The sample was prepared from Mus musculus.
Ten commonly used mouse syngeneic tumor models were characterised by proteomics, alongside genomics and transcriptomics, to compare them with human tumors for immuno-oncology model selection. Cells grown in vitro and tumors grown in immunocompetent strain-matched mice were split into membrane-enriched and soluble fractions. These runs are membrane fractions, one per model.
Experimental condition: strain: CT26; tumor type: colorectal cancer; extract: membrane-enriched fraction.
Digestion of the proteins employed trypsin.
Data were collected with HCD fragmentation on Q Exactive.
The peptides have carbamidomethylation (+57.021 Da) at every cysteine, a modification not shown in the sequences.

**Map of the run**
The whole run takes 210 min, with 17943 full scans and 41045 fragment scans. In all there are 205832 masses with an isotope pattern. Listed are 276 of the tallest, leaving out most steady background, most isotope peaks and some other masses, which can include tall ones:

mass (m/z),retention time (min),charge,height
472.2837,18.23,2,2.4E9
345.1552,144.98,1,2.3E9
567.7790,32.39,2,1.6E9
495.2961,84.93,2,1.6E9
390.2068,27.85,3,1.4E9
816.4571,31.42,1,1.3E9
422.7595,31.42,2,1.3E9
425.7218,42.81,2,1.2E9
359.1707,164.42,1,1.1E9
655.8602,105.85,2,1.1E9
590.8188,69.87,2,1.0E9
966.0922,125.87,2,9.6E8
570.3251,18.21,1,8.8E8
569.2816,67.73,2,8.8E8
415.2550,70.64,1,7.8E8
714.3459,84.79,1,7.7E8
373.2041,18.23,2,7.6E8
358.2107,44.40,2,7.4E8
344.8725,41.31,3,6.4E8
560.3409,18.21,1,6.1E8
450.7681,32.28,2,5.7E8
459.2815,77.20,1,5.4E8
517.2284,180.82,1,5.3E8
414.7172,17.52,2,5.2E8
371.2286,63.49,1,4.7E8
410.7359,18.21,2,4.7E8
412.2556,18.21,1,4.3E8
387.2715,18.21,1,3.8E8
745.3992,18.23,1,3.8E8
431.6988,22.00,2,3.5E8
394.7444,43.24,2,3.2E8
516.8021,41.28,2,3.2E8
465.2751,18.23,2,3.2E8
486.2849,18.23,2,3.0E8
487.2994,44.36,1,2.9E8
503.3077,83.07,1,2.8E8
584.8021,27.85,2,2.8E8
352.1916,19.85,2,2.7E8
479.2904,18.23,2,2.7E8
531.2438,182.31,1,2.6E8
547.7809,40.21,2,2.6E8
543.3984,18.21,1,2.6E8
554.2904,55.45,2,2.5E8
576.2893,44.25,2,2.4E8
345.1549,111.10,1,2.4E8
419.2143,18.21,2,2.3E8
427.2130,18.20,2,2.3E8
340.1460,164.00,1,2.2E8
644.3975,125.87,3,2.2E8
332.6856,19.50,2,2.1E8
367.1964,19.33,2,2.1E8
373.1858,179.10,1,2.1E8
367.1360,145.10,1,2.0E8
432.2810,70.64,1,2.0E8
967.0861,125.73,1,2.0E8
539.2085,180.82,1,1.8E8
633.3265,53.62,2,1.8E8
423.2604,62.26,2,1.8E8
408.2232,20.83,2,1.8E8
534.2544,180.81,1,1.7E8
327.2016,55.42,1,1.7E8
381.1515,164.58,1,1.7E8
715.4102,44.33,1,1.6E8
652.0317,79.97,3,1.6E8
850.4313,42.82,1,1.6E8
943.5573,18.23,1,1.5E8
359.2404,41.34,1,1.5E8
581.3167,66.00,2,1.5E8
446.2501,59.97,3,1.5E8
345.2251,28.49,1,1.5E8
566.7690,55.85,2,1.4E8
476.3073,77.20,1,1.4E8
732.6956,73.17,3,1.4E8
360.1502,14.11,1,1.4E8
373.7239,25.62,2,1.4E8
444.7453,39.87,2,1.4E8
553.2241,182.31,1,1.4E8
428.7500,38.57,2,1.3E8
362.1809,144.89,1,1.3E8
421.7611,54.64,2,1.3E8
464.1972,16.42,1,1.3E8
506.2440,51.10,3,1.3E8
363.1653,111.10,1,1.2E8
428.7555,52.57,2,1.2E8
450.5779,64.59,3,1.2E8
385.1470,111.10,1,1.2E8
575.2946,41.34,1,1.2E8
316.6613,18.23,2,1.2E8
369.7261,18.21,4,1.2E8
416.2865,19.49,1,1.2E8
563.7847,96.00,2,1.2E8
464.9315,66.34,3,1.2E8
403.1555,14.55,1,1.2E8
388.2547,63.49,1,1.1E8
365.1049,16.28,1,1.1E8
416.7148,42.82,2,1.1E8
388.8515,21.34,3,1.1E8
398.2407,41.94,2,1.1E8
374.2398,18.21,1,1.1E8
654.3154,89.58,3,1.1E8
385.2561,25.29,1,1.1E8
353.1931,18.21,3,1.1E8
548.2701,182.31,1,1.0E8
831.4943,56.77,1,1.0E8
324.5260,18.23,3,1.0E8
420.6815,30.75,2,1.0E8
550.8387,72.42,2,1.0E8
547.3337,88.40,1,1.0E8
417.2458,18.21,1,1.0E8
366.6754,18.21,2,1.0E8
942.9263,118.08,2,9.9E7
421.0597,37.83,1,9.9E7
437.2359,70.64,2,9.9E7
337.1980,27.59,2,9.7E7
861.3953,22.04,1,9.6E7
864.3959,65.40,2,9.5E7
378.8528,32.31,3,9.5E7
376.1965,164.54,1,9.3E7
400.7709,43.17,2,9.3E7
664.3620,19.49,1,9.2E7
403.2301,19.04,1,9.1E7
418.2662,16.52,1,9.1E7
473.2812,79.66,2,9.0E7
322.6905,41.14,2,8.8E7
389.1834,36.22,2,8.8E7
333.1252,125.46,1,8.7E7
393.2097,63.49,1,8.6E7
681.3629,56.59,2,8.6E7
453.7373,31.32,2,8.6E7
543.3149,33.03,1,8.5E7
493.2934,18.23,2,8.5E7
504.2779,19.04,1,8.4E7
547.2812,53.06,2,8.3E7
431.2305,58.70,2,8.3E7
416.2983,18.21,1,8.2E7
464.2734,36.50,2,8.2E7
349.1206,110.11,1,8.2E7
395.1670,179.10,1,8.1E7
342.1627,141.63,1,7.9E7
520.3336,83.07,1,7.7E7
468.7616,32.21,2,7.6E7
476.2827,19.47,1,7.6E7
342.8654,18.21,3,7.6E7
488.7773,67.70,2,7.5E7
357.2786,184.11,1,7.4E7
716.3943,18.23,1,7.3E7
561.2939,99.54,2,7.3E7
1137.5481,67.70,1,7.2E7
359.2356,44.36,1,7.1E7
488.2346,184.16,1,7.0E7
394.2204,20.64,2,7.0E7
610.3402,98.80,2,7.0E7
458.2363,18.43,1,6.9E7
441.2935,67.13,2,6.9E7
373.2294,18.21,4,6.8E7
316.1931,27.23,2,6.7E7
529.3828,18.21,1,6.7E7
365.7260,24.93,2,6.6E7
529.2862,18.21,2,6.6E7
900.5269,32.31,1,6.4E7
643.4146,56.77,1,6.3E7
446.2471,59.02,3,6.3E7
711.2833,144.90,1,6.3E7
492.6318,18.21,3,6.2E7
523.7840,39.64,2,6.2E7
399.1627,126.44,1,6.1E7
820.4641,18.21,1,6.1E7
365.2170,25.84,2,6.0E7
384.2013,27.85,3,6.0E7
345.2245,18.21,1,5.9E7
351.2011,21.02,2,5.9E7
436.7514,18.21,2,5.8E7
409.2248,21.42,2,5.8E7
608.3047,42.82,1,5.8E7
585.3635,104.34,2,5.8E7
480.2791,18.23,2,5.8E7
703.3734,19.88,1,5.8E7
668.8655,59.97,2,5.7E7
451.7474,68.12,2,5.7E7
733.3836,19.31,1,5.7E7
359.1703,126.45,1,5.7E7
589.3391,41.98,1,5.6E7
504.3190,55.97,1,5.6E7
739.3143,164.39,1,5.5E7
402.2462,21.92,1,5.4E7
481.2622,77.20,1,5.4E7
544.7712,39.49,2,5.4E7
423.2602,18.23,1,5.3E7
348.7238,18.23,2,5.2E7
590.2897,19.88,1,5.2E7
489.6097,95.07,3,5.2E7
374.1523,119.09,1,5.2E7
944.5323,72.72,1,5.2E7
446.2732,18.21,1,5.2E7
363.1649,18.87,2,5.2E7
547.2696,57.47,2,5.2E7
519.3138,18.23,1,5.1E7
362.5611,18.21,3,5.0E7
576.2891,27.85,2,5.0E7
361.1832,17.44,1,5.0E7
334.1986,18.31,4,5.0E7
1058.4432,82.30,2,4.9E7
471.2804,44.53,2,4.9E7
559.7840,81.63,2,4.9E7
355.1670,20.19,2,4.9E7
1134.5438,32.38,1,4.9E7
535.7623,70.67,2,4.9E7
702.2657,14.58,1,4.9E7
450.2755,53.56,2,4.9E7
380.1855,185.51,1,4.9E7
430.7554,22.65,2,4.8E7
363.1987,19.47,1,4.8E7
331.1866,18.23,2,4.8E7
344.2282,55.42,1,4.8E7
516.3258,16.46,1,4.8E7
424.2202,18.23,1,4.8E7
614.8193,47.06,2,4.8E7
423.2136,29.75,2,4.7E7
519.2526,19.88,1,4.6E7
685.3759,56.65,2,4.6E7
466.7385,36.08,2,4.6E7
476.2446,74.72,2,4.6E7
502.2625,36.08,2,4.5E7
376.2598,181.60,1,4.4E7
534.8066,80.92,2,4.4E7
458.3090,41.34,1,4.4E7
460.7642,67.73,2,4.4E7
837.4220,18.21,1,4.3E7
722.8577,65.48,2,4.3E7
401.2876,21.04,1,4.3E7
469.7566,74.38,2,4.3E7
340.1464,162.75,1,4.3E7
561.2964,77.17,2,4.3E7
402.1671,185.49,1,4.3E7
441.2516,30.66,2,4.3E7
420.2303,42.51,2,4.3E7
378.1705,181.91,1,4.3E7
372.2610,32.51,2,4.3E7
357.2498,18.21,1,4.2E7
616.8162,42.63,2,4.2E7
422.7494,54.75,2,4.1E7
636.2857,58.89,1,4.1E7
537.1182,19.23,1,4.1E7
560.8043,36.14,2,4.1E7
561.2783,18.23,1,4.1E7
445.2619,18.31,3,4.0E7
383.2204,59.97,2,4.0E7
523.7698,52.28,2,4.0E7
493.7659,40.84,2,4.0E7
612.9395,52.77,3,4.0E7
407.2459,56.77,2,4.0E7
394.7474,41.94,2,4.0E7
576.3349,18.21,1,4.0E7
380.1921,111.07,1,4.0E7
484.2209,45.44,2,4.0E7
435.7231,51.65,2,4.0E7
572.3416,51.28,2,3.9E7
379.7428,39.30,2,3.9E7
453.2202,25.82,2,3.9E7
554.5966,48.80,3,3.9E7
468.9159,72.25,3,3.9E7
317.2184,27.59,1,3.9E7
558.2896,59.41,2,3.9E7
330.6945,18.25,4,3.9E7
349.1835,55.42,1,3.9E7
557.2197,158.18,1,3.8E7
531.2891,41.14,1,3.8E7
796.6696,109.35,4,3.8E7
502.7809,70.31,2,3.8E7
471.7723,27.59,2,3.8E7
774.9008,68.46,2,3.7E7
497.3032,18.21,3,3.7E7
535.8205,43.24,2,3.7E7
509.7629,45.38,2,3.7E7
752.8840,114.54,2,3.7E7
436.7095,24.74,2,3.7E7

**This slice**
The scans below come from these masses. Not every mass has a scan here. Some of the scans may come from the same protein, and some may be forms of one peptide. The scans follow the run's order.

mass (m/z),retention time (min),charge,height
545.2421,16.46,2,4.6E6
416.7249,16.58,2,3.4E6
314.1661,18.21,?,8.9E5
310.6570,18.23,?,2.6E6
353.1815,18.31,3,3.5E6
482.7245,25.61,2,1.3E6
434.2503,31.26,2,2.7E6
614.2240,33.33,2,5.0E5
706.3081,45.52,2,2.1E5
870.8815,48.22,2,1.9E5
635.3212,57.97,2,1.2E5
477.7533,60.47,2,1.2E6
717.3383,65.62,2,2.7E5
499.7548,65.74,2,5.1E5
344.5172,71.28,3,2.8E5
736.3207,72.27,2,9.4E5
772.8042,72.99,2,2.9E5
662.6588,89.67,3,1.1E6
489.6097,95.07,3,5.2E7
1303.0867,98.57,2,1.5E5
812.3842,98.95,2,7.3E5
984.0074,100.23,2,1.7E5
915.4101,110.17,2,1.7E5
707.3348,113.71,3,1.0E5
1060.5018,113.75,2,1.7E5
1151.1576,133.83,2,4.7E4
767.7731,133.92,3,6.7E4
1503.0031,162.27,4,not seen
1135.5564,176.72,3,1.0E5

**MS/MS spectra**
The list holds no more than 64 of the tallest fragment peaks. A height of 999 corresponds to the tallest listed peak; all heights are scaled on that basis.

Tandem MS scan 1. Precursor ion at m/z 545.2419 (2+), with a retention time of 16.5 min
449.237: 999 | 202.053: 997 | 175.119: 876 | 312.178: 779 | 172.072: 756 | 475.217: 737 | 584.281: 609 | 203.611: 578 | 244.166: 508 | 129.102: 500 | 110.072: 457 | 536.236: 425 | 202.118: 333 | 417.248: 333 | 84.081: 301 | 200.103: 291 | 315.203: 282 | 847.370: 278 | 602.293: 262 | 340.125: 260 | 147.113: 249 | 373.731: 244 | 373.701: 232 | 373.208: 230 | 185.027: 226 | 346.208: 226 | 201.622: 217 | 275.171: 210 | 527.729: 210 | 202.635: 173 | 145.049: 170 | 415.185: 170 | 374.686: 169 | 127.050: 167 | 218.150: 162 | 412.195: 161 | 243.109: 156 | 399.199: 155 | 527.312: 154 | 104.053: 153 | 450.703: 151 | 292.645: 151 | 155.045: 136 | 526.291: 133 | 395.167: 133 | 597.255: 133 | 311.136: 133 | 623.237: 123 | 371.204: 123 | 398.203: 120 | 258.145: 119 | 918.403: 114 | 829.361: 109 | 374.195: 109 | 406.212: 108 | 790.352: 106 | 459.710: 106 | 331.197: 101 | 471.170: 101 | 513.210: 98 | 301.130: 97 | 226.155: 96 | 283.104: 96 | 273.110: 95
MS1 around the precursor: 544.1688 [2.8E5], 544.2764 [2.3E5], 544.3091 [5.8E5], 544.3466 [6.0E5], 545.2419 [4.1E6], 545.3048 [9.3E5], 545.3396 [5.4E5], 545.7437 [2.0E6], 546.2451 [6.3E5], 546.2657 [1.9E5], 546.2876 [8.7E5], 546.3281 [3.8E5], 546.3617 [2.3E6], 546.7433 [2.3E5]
Explained peaks:
175.119 → y1+ +R
312.178 → y2+ +H
449.237 → y3+ +H
790.352 → y6+ +GM(+15.99)H
847.370 → y7+ +G
918.403 → y8+ +A
459.710 → y8++
172.072 → b2+ +GN
243.109 → b3+ +A
155.045 → b2-NH3+
283.104 → b4-NH3+
340.125 → b5-NH3+
623.237 → b7-H2O+
536.236 → parent-H2O++
104.053 → M immonium
110.072 → H immonium
Call: GNAGGM(+15.99)HHHR
Reliability: likely, 80%
Other candidates: GNAGGMH(+15.99)HHR, unlikely, 20%
The doubt is over which residue is modified.

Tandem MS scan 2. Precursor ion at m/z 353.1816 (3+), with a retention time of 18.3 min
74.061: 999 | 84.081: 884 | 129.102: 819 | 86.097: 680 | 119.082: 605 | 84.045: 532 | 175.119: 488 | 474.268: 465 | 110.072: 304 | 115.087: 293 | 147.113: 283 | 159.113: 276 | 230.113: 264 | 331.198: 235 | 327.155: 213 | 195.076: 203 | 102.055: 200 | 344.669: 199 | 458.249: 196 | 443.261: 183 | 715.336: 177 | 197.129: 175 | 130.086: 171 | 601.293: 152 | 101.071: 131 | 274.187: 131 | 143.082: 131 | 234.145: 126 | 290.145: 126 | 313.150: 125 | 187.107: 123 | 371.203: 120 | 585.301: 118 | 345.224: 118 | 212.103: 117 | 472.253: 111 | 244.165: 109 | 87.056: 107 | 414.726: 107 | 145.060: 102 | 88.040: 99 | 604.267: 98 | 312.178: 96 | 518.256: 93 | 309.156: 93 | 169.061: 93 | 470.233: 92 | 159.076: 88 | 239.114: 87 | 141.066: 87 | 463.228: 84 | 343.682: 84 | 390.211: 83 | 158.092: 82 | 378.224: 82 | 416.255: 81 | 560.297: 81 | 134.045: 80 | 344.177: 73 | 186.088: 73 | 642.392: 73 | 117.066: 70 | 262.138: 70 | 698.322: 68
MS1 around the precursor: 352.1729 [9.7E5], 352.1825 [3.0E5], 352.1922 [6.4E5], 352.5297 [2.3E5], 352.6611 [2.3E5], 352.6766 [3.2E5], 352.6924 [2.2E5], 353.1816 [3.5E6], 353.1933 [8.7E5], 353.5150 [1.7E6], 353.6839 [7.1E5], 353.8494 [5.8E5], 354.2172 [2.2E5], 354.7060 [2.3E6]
Explained peaks:
147.113 → y1+ +K
74.061 → y1++
234.145 → y2+ +S
371.203 → y3+ +H
472.253 → y4+ +T
601.293 → y5+ +E
715.336 → y6+ +N
230.113 → b2+ +TQ
129.102 → y1-H2O+
130.086 → y1-NH3+
470.233 → y8-NH3++
212.103 → b2-H2O+
84.045 → E-H2O immonium
84.081 → K-NH3 immonium
86.097 → L/I immonium
87.056 → N immonium
101.071 → Q immonium
102.055 → E immonium
110.072 → H immonium
Call: TQLNETHSK
Reliability: confident, 99%

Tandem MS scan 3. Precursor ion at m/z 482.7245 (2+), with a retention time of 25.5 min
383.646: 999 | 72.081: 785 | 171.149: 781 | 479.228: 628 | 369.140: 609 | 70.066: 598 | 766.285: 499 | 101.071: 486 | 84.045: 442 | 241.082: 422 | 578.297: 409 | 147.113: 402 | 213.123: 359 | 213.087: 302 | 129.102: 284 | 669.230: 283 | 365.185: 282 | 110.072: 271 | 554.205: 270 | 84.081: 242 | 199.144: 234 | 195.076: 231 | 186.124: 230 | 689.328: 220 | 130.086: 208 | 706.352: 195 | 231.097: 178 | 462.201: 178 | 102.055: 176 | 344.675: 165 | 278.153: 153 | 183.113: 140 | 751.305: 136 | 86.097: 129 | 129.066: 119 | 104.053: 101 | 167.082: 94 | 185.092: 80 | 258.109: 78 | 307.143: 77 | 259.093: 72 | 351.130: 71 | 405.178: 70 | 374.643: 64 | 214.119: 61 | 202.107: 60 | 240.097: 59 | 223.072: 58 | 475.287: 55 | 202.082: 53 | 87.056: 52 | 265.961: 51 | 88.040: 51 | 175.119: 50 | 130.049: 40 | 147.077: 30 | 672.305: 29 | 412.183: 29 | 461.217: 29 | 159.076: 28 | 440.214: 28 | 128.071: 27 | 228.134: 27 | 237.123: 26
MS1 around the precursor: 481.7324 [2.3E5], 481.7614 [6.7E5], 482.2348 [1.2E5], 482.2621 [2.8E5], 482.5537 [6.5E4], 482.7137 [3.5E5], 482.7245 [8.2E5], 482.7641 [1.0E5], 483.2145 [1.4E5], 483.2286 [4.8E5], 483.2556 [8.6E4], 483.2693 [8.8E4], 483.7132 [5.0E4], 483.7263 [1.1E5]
Explained peaks:
147.113 → y1+ +K
278.153 → y2+ +M
365.185 → y3+ +S
479.228 → y4+ +N
578.297 → y5+ +V
706.352 → y6+ +Q
259.093 → b2+ +EE
129.102 → y1-H2O+
130.086 → y1-NH3+
461.217 → y4-H2O+
462.201 → y4-NH3+
689.328 → y6-NH3+
344.675 → y6-H2O++
241.082 → b2-H2O+
369.140 → b3-H2O+
102.055 → a1+
231.097 → a2+
72.081 → V immonium
84.045 → E-H2O immonium
84.081 → K-NH3 immonium
87.056 → N immonium
101.071 → Q immonium
104.053 → M immonium
Call: EEQVNSMK
Reliability: confident, 99%

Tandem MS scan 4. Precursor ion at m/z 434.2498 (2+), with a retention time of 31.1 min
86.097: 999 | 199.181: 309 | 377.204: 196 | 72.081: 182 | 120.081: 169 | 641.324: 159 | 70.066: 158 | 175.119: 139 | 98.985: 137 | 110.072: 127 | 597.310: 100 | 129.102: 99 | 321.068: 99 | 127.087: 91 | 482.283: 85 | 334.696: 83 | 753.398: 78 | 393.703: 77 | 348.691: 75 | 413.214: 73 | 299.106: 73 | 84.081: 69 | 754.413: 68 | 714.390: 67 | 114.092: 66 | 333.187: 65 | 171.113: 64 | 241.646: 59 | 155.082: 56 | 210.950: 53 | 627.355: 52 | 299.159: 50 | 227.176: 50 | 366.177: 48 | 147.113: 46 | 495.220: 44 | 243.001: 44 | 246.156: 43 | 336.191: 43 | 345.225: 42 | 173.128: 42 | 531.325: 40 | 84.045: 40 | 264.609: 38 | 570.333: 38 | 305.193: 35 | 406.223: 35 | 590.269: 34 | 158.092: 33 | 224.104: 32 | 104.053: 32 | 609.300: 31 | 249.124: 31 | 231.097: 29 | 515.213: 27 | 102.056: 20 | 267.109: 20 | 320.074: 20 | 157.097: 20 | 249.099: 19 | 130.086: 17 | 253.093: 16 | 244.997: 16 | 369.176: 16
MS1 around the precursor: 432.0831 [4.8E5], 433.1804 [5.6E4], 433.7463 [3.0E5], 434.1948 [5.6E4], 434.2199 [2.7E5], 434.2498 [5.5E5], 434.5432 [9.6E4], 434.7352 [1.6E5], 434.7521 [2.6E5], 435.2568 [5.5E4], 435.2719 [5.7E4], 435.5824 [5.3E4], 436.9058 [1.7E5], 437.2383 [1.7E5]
Explained peaks:
175.119 → y1+ +R
246.156 → y2+ +A
345.225 → y3+ +V
482.283 → y4+ +H
241.646 → y4++
597.310 → y5+ +D
299.159 → y5++
348.691 → y6++ +V
753.398 → y7+ +G
377.204 → y7++
171.113 → b2+ +IG
158.092 → y1-NH3+
129.102 → GV-CO internal
157.097 → GV internal
253.093 → DH internal
72.081 → V immonium
86.097 → L/I immonium
110.072 → H immonium
Call: IGVDHVAR with an M+1 precursor
Reliability: probable, 90%
Other candidates: IILDHEK, unlikely, 5%
More than one peptide fits the precursor and some of the fragments.

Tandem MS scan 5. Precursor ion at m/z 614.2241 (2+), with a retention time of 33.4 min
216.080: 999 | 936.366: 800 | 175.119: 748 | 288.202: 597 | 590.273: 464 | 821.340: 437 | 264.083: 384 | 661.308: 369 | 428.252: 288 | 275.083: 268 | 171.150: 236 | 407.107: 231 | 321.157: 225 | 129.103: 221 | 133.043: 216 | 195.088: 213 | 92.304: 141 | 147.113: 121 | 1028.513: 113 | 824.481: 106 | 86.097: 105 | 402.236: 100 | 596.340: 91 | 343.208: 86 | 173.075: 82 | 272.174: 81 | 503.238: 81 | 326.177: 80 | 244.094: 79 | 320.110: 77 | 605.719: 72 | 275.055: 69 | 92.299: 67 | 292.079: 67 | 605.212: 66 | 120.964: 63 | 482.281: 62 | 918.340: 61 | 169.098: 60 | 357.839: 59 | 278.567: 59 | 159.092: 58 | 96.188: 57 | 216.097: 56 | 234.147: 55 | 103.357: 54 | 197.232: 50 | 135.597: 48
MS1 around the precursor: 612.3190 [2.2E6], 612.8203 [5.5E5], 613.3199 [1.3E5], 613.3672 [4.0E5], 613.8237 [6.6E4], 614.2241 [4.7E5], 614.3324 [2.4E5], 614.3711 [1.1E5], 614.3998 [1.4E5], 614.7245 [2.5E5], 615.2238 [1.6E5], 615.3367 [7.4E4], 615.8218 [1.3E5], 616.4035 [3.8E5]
Explained peaks:
175.119 → y1+ +R
343.208 → y3+ +PA
503.238 → y4+ +C
590.273 → y5+ +S
661.308 → y6+ +A
821.340 → y7+ +C
936.366 → y8+ +D
292.079 → b2+ +CM
407.107 → b3+ +D
133.043 → a1+
264.083 → a2+
605.212 → parent-H2O++
169.098 → PA internal
605.719 → parent-H2O++ isotope
Call: CMDCASCPAR
Reliability: confident, 99%

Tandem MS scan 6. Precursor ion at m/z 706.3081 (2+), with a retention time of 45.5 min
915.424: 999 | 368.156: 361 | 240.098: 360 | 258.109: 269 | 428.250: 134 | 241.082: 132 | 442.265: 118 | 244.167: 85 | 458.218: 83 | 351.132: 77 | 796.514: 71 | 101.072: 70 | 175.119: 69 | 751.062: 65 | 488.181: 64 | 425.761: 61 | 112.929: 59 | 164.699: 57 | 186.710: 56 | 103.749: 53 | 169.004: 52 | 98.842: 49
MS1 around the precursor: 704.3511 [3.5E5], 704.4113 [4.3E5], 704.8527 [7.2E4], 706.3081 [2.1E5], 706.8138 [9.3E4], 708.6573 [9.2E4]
Explained peaks:
244.167 → y2+ +PK
428.250 → y4+ +PS
915.424 → y8+
458.218 → y8++
240.098 → b2+ +(-17.03)-QQ
368.156 → b3+ +Q
351.132 → b3-NH3+
258.109 → QE internal
488.181 → EPTC internal
101.072 → Q immonium
Call: (-17.03)-QQQEPTCEPSPK
Reliability: probable, 90%

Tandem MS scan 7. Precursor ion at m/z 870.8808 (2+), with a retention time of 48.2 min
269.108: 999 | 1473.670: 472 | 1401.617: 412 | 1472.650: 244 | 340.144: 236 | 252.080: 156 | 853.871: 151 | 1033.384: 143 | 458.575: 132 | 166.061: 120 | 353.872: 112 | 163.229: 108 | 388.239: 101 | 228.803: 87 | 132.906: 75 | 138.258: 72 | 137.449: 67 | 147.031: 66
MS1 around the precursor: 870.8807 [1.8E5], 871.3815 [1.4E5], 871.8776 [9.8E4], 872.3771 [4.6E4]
Explained peaks:
1401.617 → y11+
1472.650 → y12+ +A
269.108 → b2+ +MH
340.144 → b3+ +A
Call: MHASYQETQQMQMK
Reliability: possible, 60%

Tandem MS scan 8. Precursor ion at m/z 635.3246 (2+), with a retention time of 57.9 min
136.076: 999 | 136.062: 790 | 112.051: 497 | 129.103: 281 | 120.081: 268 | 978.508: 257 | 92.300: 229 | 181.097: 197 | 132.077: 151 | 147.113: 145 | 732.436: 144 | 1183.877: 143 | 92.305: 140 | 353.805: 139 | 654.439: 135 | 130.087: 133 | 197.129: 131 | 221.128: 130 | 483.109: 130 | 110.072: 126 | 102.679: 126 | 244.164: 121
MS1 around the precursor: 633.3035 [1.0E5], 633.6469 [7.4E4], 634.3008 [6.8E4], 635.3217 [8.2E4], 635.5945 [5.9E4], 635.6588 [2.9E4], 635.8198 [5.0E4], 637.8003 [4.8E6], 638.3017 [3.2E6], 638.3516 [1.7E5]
Explained peaks: no ion series assigned
Call: none found

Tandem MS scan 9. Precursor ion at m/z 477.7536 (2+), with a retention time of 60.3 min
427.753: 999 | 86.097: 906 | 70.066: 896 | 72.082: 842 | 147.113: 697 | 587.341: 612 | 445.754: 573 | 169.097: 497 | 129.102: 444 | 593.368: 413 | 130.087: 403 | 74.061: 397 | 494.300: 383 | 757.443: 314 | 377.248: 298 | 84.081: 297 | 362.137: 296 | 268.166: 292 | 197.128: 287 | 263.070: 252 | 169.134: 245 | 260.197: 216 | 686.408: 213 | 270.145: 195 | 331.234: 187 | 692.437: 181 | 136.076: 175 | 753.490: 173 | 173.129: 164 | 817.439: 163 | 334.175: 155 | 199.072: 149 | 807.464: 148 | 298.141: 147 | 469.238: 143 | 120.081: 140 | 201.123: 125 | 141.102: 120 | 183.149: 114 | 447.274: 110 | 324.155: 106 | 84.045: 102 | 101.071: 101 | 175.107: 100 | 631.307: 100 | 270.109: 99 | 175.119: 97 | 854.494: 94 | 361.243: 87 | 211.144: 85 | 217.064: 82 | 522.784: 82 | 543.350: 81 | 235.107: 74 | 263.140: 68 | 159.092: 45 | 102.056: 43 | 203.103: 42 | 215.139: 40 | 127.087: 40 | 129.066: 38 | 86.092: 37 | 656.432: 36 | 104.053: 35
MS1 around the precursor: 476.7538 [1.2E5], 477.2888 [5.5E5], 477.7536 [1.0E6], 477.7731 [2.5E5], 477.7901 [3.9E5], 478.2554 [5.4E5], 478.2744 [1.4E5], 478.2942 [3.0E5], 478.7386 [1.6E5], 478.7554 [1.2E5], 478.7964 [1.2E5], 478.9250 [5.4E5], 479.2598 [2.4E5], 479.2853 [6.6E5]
Explained peaks:
147.113 → y1+ +K
260.197 → y2+ +L
331.234 → y3+ +A
494.300 → y4+ +Y
593.368 → y5+ +V
692.437 → y6+ +V
807.464 → y7+ +D
263.070 → b2+ +M(+15.99)D
362.137 → b3+ +V
129.102 → y1-H2O+
130.087 → y1-NH3+
199.072 → b2-CH4SO+
298.141 → b3-CH4SO+
631.307 → b6-CH4SO+
445.754 → parent-CH4SO++
469.238 → parent-NH3++
334.175 → VYA internal
72.082 → V immonium
84.081 → K-NH3 immonium
86.097 → L/I immonium
104.053 → M immonium
136.076 → Y immonium
Call: M(+15.99)DVVYALK
Reliability: confident, 99%

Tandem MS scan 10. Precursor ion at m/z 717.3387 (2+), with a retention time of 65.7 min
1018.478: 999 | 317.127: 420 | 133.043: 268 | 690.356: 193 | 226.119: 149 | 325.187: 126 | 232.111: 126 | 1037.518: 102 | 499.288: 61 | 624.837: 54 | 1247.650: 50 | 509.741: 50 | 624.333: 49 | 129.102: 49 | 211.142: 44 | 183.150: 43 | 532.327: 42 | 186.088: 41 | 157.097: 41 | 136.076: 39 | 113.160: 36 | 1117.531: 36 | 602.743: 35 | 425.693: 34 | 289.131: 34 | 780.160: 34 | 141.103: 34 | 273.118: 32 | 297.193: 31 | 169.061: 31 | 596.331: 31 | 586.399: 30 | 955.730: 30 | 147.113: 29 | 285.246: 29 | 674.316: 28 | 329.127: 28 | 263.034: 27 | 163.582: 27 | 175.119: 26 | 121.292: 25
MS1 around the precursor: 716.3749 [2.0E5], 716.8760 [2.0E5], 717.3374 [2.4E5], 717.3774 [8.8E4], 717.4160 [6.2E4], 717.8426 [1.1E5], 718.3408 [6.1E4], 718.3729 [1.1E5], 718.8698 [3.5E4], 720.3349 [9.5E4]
Explained peaks:
175.119 → y1+ +R
690.356 → y6+
425.693 → y7++ +C
1018.478 → y9+ +PA
509.741 → y9++
1117.531 → y10+ +V
157.097 → b2+ +GV
317.127 → b3+ +C
129.102 → a2+
289.131 → a3+
329.127 → PAC internal
133.043 → C(cam) immonium
136.076 → Y immonium
Call: GVCVPACPPGTYR
Reliability: confident, 99%

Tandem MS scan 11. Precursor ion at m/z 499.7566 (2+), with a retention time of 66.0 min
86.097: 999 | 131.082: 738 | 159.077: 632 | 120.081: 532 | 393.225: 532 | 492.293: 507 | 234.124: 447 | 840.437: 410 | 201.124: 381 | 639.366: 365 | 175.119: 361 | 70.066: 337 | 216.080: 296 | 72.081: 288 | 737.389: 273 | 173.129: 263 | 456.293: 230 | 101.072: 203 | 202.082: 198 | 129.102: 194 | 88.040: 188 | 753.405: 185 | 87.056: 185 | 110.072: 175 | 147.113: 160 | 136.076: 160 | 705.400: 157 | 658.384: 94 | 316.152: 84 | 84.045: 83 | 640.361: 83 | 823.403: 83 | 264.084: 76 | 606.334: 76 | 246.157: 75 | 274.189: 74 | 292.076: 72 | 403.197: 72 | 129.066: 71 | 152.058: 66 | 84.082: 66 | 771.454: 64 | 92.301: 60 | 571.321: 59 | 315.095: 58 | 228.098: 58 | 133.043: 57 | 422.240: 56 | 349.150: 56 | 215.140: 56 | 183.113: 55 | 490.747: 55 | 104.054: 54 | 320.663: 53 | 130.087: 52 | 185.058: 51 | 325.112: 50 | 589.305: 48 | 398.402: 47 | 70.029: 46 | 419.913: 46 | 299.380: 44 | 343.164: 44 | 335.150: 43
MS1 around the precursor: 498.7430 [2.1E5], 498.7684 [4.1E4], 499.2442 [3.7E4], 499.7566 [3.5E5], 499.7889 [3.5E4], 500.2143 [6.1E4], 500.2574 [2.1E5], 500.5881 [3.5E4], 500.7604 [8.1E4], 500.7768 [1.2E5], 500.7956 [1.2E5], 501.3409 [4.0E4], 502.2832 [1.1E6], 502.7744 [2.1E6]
Explained peaks:
175.119 → y1+ +R
246.157 → y2+ +A
393.225 → y3+ +F
492.293 → y4+ +V
639.366 → y5+ +F
753.405 → y6+ +N
840.437 → y7+ +S
159.077 → b2+ +SA
823.403 → y7-NH3+
228.098 → b3-H2O+
131.082 → a2+
490.747 → parent-H2O++
202.082 → SN internal
349.150 → SNF internal
72.081 → V immonium
87.056 → N immonium
120.081 → F immonium
Call: SASNFVFAR
Reliability: confident, 99%

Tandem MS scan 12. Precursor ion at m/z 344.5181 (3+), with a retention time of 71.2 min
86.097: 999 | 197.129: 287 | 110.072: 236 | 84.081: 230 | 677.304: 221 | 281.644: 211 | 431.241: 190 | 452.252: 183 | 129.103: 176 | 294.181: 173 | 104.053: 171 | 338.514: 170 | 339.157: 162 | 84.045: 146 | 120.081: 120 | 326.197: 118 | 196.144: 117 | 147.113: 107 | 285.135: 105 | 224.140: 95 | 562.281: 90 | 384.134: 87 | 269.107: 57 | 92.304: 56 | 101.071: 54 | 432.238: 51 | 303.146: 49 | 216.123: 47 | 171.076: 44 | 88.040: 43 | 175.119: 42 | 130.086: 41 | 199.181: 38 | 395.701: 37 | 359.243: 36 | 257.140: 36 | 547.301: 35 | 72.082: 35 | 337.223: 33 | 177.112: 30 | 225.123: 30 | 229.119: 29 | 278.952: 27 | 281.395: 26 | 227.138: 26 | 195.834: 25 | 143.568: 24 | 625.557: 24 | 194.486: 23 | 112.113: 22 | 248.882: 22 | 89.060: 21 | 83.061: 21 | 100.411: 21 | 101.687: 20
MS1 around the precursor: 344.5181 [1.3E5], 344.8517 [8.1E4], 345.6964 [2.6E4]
Explained peaks:
147.113 → y1+ +K
294.181 → y2+ +F
431.241 → y3+ +H
216.123 → y3++
562.281 → y4+ +M
281.644 → y4++
677.304 → y5+ +D
339.157 → y5++
395.701 → y6++ +L
129.103 → y1-H2O+
130.086 → y1-NH3+
224.140 → b2-H2O+
225.123 → b2-NH3+
337.223 → b3-H2O+
452.252 → b4-H2O+
101.071 → a1+
338.514 → parent-H2O+++
229.119 → LD internal
257.140 → HF-CO internal
269.107 → MH internal
285.135 → HF internal
384.134 → DMH internal
84.045 → Q-NH3 immonium
84.081 → K-NH3 immonium
86.097 → L/I immonium
88.040 → D immonium
104.053 → M immonium
110.072 → H immonium
120.081 → F immonium
Call: QLLDMHFK
Reliability: confident, 99%

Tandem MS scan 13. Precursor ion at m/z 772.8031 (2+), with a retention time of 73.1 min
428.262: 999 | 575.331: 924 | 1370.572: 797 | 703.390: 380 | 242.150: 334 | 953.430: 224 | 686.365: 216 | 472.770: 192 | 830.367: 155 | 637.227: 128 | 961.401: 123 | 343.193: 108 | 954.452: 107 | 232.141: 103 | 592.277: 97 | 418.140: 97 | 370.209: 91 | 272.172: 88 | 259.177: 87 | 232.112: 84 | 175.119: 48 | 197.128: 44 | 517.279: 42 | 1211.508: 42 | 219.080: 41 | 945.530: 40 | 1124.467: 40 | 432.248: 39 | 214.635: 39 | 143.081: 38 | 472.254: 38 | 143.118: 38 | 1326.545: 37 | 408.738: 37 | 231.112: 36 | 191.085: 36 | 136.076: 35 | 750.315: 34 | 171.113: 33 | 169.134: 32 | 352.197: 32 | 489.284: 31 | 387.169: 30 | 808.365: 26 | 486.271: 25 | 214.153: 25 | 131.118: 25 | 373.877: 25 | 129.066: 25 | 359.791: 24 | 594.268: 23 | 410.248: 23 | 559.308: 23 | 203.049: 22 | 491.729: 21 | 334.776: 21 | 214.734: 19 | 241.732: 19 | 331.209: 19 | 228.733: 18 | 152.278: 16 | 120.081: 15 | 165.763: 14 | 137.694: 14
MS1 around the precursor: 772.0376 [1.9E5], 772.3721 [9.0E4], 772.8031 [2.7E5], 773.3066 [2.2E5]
Explained peaks:
175.119 → y1+ +R
272.172 → y2+ +P
486.271 → y4+ +DV
830.367 → y7+ +NDD
961.401 → y8+ +M
1124.467 → y9+ +Y
1211.508 → y10+ +S
1326.545 → y11+ +D
219.080 → b2+ +SM
191.085 → a2+
136.076 → Y immonium
Call: SMDSYMNDDDVPR
Reliability: probable, 90%

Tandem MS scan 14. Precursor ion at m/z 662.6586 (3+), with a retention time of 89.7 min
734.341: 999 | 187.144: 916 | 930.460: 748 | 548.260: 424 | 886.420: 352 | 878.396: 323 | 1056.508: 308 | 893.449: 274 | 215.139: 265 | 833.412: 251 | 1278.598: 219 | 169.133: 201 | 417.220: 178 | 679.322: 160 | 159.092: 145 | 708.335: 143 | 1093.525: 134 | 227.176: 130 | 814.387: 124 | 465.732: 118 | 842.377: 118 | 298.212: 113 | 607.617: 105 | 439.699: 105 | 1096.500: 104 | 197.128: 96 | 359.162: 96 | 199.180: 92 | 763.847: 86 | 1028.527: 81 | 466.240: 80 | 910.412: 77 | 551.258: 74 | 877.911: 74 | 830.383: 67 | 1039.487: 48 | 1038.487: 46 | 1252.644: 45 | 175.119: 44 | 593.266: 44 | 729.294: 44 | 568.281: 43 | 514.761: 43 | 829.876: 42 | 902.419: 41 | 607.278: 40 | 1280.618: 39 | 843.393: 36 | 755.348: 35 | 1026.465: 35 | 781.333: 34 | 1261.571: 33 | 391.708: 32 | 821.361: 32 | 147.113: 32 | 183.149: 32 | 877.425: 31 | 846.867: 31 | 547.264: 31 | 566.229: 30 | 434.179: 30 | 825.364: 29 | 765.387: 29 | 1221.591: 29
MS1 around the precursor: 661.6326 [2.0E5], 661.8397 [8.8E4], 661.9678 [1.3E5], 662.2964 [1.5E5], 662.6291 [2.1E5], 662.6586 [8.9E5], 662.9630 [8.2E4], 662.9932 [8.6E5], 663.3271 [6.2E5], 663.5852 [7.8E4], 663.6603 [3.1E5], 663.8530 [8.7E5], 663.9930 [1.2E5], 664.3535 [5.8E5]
Explained peaks:
175.119 → y1+ +R
417.220 → y3+ +NQ
548.260 → y4+ +M
734.341 → y5+ +W
833.412 → y6+ +V
930.460 → y7+ +P
465.732 → y7++
1093.525 → y8+ +Y
547.264 → y8++
1221.591 → y9+ +Q
1278.598 → y10+ +G
708.335 → y11++ +H
829.876 → y13++ +DQ
886.420 → y14++ +L
215.139 → b2+ +TL
765.387 → b7+
893.449 → b8+ +Q
1056.508 → b9+ +Y
1252.644 → b11+ +PV
359.162 → y5-NH3++
1261.571 → y10-NH3+
763.847 → y12-NH3++
821.361 → y13-NH3++
877.425 → y14-H2O++
877.911 → y14-NH3++
197.128 → b2-H2O+
1038.487 → b9-H2O+
1039.487 → b9-NH3+
568.281 → b10-H2O++
187.144 → a2+
199.180 → LL-CO internal
227.176 → LL internal
159.092 → W immonium
830.383 → y13++ isotope
Call: TLLDQHGQYPVWMNQR
Reliability: confident, 99%

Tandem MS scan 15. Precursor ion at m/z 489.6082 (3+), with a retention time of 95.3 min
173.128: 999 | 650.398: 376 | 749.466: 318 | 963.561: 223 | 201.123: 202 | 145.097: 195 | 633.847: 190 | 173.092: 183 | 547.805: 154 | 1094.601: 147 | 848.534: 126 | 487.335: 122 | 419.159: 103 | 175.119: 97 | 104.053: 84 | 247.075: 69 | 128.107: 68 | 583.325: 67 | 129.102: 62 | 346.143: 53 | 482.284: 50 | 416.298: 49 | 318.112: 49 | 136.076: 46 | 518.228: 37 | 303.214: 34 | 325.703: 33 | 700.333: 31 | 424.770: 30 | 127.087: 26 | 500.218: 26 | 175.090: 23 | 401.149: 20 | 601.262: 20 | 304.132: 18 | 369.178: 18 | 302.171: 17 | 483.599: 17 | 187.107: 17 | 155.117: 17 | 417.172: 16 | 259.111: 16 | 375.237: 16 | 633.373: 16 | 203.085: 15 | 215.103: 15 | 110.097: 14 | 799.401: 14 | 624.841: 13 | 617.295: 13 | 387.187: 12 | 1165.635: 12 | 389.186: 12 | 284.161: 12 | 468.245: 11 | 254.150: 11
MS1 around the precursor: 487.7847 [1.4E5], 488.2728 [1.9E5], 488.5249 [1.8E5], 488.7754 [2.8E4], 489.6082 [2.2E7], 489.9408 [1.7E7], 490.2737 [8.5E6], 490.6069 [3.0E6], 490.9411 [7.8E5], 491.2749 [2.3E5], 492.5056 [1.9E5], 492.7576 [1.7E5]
Explained peaks:
175.119 → y1+ +R
303.214 → y2+ +K
416.298 → y3+ +L
487.335 → y4+ +A
650.398 → y5+ +Y
325.703 → y5++
749.466 → y6+ +V
375.237 → y6++
848.534 → y7+ +V
424.770 → y7++
963.561 → y8+ +D
482.284 → y8++
1094.601 → y9+ +M
547.805 → y9++
1165.635 → y10+ +A
583.325 → y10++
633.847 → y11++ +T
201.123 → b2+ +TV
302.171 → b3+ +T
633.373 → y5-NH3+
624.841 → y11-H2O++
284.161 → b3-H2O+
601.262 → b6-H2O+
700.333 → b7-H2O+
799.401 → b8-H2O+
173.128 → a2+
483.599 → parent-H2O+++
145.097 → TA-CO internal
173.092 → TA internal
175.090 → AM-CO internal
187.107 → DV-CO internal
203.085 → AM internal
215.103 → DV internal
247.075 → MD internal
304.132 → TAM internal
318.112 → AMD internal
346.143 → MDV internal
419.159 → TAMD internal
104.053 → M immonium
136.076 → Y immonium
Call: TVTAMDVVYALKR
Reliability: confident, 99%

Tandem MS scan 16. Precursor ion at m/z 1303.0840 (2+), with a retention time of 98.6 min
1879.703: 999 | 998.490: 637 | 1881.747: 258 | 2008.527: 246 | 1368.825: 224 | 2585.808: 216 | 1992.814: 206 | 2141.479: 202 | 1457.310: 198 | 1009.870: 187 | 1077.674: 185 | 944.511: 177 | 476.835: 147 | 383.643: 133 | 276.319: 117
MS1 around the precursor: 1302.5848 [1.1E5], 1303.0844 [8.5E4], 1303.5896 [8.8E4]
Explained peaks:
1879.703 → y15+
1992.814 → y16+ +L
Call: ILGSLGALPTEEEEEEEEEEEDK with an M+1 precursor
Reliability: possible, 60%

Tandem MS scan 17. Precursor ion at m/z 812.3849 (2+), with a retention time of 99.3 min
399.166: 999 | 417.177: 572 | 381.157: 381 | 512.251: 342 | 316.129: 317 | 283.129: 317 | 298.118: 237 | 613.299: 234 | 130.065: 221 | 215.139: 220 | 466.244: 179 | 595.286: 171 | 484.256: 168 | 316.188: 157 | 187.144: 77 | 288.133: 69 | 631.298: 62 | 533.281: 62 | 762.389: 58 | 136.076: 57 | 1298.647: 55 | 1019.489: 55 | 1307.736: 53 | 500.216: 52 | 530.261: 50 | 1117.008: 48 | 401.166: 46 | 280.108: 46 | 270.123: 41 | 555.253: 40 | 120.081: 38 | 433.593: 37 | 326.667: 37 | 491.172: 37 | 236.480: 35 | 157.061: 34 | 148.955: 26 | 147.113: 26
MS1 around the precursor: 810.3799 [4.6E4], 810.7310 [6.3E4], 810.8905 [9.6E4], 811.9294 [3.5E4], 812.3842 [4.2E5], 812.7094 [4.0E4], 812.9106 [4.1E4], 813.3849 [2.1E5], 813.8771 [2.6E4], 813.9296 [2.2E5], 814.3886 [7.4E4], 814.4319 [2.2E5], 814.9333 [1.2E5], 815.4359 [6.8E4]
Explained peaks: no ion series assigned
Call: no confident match

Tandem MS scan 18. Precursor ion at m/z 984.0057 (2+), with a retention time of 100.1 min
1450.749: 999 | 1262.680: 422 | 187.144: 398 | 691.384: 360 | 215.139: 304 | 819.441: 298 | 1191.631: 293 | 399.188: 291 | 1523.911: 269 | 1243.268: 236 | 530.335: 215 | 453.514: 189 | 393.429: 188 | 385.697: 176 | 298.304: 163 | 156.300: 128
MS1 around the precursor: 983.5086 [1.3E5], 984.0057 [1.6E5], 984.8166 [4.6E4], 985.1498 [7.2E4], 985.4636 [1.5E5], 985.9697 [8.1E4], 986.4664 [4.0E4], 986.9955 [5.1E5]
Explained peaks:
691.384 → y6+
819.441 → y7+ +Q
1191.631 → y10+ +QML
1262.680 → y11+ +A
1450.749 → y13+ +TS
215.139 → b2+ +TI
399.188 → b4-H2O+
187.144 → a2+
Call: TIDSVTSAQMLQGCTILK with an M+1 precursor
Reliability: probable, 90%

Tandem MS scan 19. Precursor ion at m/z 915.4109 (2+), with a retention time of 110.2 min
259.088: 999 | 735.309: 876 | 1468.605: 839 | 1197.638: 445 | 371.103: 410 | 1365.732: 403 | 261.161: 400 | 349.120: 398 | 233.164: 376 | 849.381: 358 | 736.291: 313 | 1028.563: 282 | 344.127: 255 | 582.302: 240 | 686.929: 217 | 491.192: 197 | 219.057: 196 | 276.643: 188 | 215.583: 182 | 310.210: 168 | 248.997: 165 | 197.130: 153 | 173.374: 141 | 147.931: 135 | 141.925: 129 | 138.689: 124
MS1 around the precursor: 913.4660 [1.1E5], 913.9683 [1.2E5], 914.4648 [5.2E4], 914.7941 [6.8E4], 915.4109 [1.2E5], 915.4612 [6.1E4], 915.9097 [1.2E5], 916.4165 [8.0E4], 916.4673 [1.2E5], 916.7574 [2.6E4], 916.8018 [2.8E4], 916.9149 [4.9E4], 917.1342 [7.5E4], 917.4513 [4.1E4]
Explained peaks:
736.291 → y6+
849.381 → y7+ +I
1468.605 → y12+
261.161 → b2+ +LF
233.164 → a2+
344.127 → PMD internal
Call: LFTPMDFEIEGNCEK
Reliability: probable, 90%

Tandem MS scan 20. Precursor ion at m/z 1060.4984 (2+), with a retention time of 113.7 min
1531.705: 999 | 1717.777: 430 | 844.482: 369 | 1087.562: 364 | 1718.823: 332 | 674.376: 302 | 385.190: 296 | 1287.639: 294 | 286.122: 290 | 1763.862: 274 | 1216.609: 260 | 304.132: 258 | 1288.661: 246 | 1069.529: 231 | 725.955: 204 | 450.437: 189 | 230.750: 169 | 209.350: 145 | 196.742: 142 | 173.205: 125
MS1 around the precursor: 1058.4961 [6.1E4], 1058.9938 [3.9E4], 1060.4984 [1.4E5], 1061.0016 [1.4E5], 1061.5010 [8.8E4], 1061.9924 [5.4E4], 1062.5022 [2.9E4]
Explained peaks:
674.376 → y6+
844.482 → y8+ +GI
1087.562 → y10+ +QD
1216.609 → y11+ +E
1287.639 → y12+ +A
1531.705 → y14+ +DE
1717.777 → y15+ +W
304.132 → b3+ +MAT
286.122 → b3-H2O+
385.190 → b4-H2O+
Call: MATVWDEAEQDGIGEEVLK
Reliability: probable, 90%

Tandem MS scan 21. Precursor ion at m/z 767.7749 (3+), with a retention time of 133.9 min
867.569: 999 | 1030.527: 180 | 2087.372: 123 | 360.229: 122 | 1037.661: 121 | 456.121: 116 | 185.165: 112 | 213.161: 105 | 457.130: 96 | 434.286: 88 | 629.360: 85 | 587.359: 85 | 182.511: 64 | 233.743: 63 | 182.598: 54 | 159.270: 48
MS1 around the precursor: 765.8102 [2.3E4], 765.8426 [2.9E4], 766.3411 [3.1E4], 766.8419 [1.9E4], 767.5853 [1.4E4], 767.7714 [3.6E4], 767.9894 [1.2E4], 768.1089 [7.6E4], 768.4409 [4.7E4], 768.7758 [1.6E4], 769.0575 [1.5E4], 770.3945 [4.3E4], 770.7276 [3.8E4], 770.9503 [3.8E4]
Explained peaks:
867.569 → y8+
434.286 → y8++
1037.661 → y10+ +AV
213.161 → b2+ +VI
360.229 → b3+ +F
587.359 → b5+ +VQ
1030.527 → b11+
185.165 → a2+
Call: VIFVQGGGSGQFSAVPLNLIGLK
Reliability: probable, 90%

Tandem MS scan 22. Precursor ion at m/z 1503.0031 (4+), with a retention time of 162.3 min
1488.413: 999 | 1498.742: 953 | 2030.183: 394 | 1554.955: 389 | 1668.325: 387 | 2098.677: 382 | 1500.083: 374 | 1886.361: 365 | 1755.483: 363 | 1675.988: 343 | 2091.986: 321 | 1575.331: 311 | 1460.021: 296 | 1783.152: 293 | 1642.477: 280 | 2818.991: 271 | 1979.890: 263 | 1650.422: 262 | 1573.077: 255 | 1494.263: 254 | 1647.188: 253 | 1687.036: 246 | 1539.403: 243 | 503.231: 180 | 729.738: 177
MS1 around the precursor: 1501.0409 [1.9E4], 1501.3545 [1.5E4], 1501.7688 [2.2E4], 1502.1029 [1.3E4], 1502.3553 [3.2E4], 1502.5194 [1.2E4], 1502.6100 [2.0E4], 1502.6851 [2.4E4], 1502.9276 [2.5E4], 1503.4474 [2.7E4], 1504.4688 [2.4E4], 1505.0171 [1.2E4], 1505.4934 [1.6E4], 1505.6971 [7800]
Explained peaks: no ion series assigned
Call: unassigned

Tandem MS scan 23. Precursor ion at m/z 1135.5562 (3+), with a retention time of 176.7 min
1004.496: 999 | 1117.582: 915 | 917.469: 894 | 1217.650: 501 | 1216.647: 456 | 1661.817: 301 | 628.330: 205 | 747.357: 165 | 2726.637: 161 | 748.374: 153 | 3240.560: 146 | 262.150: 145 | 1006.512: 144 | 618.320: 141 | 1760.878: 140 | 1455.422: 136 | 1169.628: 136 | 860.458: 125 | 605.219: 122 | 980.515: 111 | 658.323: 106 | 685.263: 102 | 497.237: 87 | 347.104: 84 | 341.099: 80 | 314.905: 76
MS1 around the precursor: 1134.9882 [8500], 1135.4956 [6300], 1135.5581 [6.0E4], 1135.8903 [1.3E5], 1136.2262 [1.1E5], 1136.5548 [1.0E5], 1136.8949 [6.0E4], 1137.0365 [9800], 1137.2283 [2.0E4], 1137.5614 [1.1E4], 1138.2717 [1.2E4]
Explained peaks:
262.150 → y2+ +SR
618.320 → y5+ +EQV
747.357 → y6+ +E
860.458 → y7+ +I
917.469 → y8+ +G
1004.496 → y9+ +S
1117.582 → y10+ +L
1216.647 → y11+ +V
1661.817 → y15+
1760.878 → y16+ +V
628.330 → b6+
1169.628 → b11+
497.237 → b5-H2O+
347.104 → GCE internal
1217.650 → y11+ isotope
Call: QDLSAIAQTLQEWCVGCEVVLSGIEEQVSR
Reliability: probable, 90%

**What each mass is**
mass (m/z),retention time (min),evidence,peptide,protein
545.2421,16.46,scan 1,GNAGGM(+15.99)HHHR (site uncertain),Rpl27a
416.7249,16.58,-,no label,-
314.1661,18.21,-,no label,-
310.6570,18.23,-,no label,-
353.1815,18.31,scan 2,TQLNETHSK,Ktn1
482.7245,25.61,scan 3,EEQVNSMK,Ktn1
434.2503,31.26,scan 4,IGVDHVAR with an M+1 precursor,-
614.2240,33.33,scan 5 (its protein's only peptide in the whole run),CMDCASCPAR,Tnfrsf12a (rests on one peptide)
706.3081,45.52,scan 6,(-17.03)-QQQEPTCEPSPK,Hmga2
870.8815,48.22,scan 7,MHASYQETQQMQMK (uncertain),"Ktn1, if the peptide is right"
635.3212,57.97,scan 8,no label,-
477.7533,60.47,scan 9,M(+15.99)DVVYALK,H4c1
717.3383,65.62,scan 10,GVCVPACPPGTYR,Igf1r
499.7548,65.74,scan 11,SASNFVFAR,Igf1r
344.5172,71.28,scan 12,QLLDMHFK,Ctcf
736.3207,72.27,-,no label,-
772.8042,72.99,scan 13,SMDSYMNDDDVPR,Cdca7
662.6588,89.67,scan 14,TLLDQHGQYPVWMNQR,Llph
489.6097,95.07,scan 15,TVTAMDVVYALKR,H4c1
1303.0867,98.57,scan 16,ILGSLGALPTEEEEEEEEEEEDK with an M+1 precursor (uncertain),"Cdca7, if the peptide is right"
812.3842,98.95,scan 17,no label,-
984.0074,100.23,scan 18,TIDSVTSAQMLQGCTILK with an M+1 precursor,Igf1r
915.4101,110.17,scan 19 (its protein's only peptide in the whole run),LFTPMDFEIEGNCEK,Sp100 (rests on one peptide)
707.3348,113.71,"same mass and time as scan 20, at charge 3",MATVWDEAEQDGIGEEVLK,Psmc3
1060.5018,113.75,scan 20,MATVWDEAEQDGIGEEVLK,Psmc3
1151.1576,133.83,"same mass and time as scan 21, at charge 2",VIFVQGGGSGQFSAVPLNLIGLK,Psat1
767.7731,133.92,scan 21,VIFVQGGGSGQFSAVPLNLIGLK,Psat1
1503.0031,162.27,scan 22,no label,-
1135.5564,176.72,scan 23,QDLSAIAQTLQEWCVGCEVVLSGIEEQVSR,Cops7a

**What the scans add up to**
- Scans 2 and 3: 2 peptides of Kinectin (Ktn1, Q61595). These scans cover residues 876-883 and 1236-1244 of its 1327 residues. Scan 7 may belong here too.
- Scans 9 and 15: 2 peptides of Histone H4 (H4c1, P62806). These scans cover residues 81-93 of its 103 residues.
- Scans 10, 11 and 18: 3 peptides of Insulin-like growth factor 1 receptor (Igf1r, Q60751). These scans cover residues 258-270, 341-358 and 817-825 of its 1373 residues.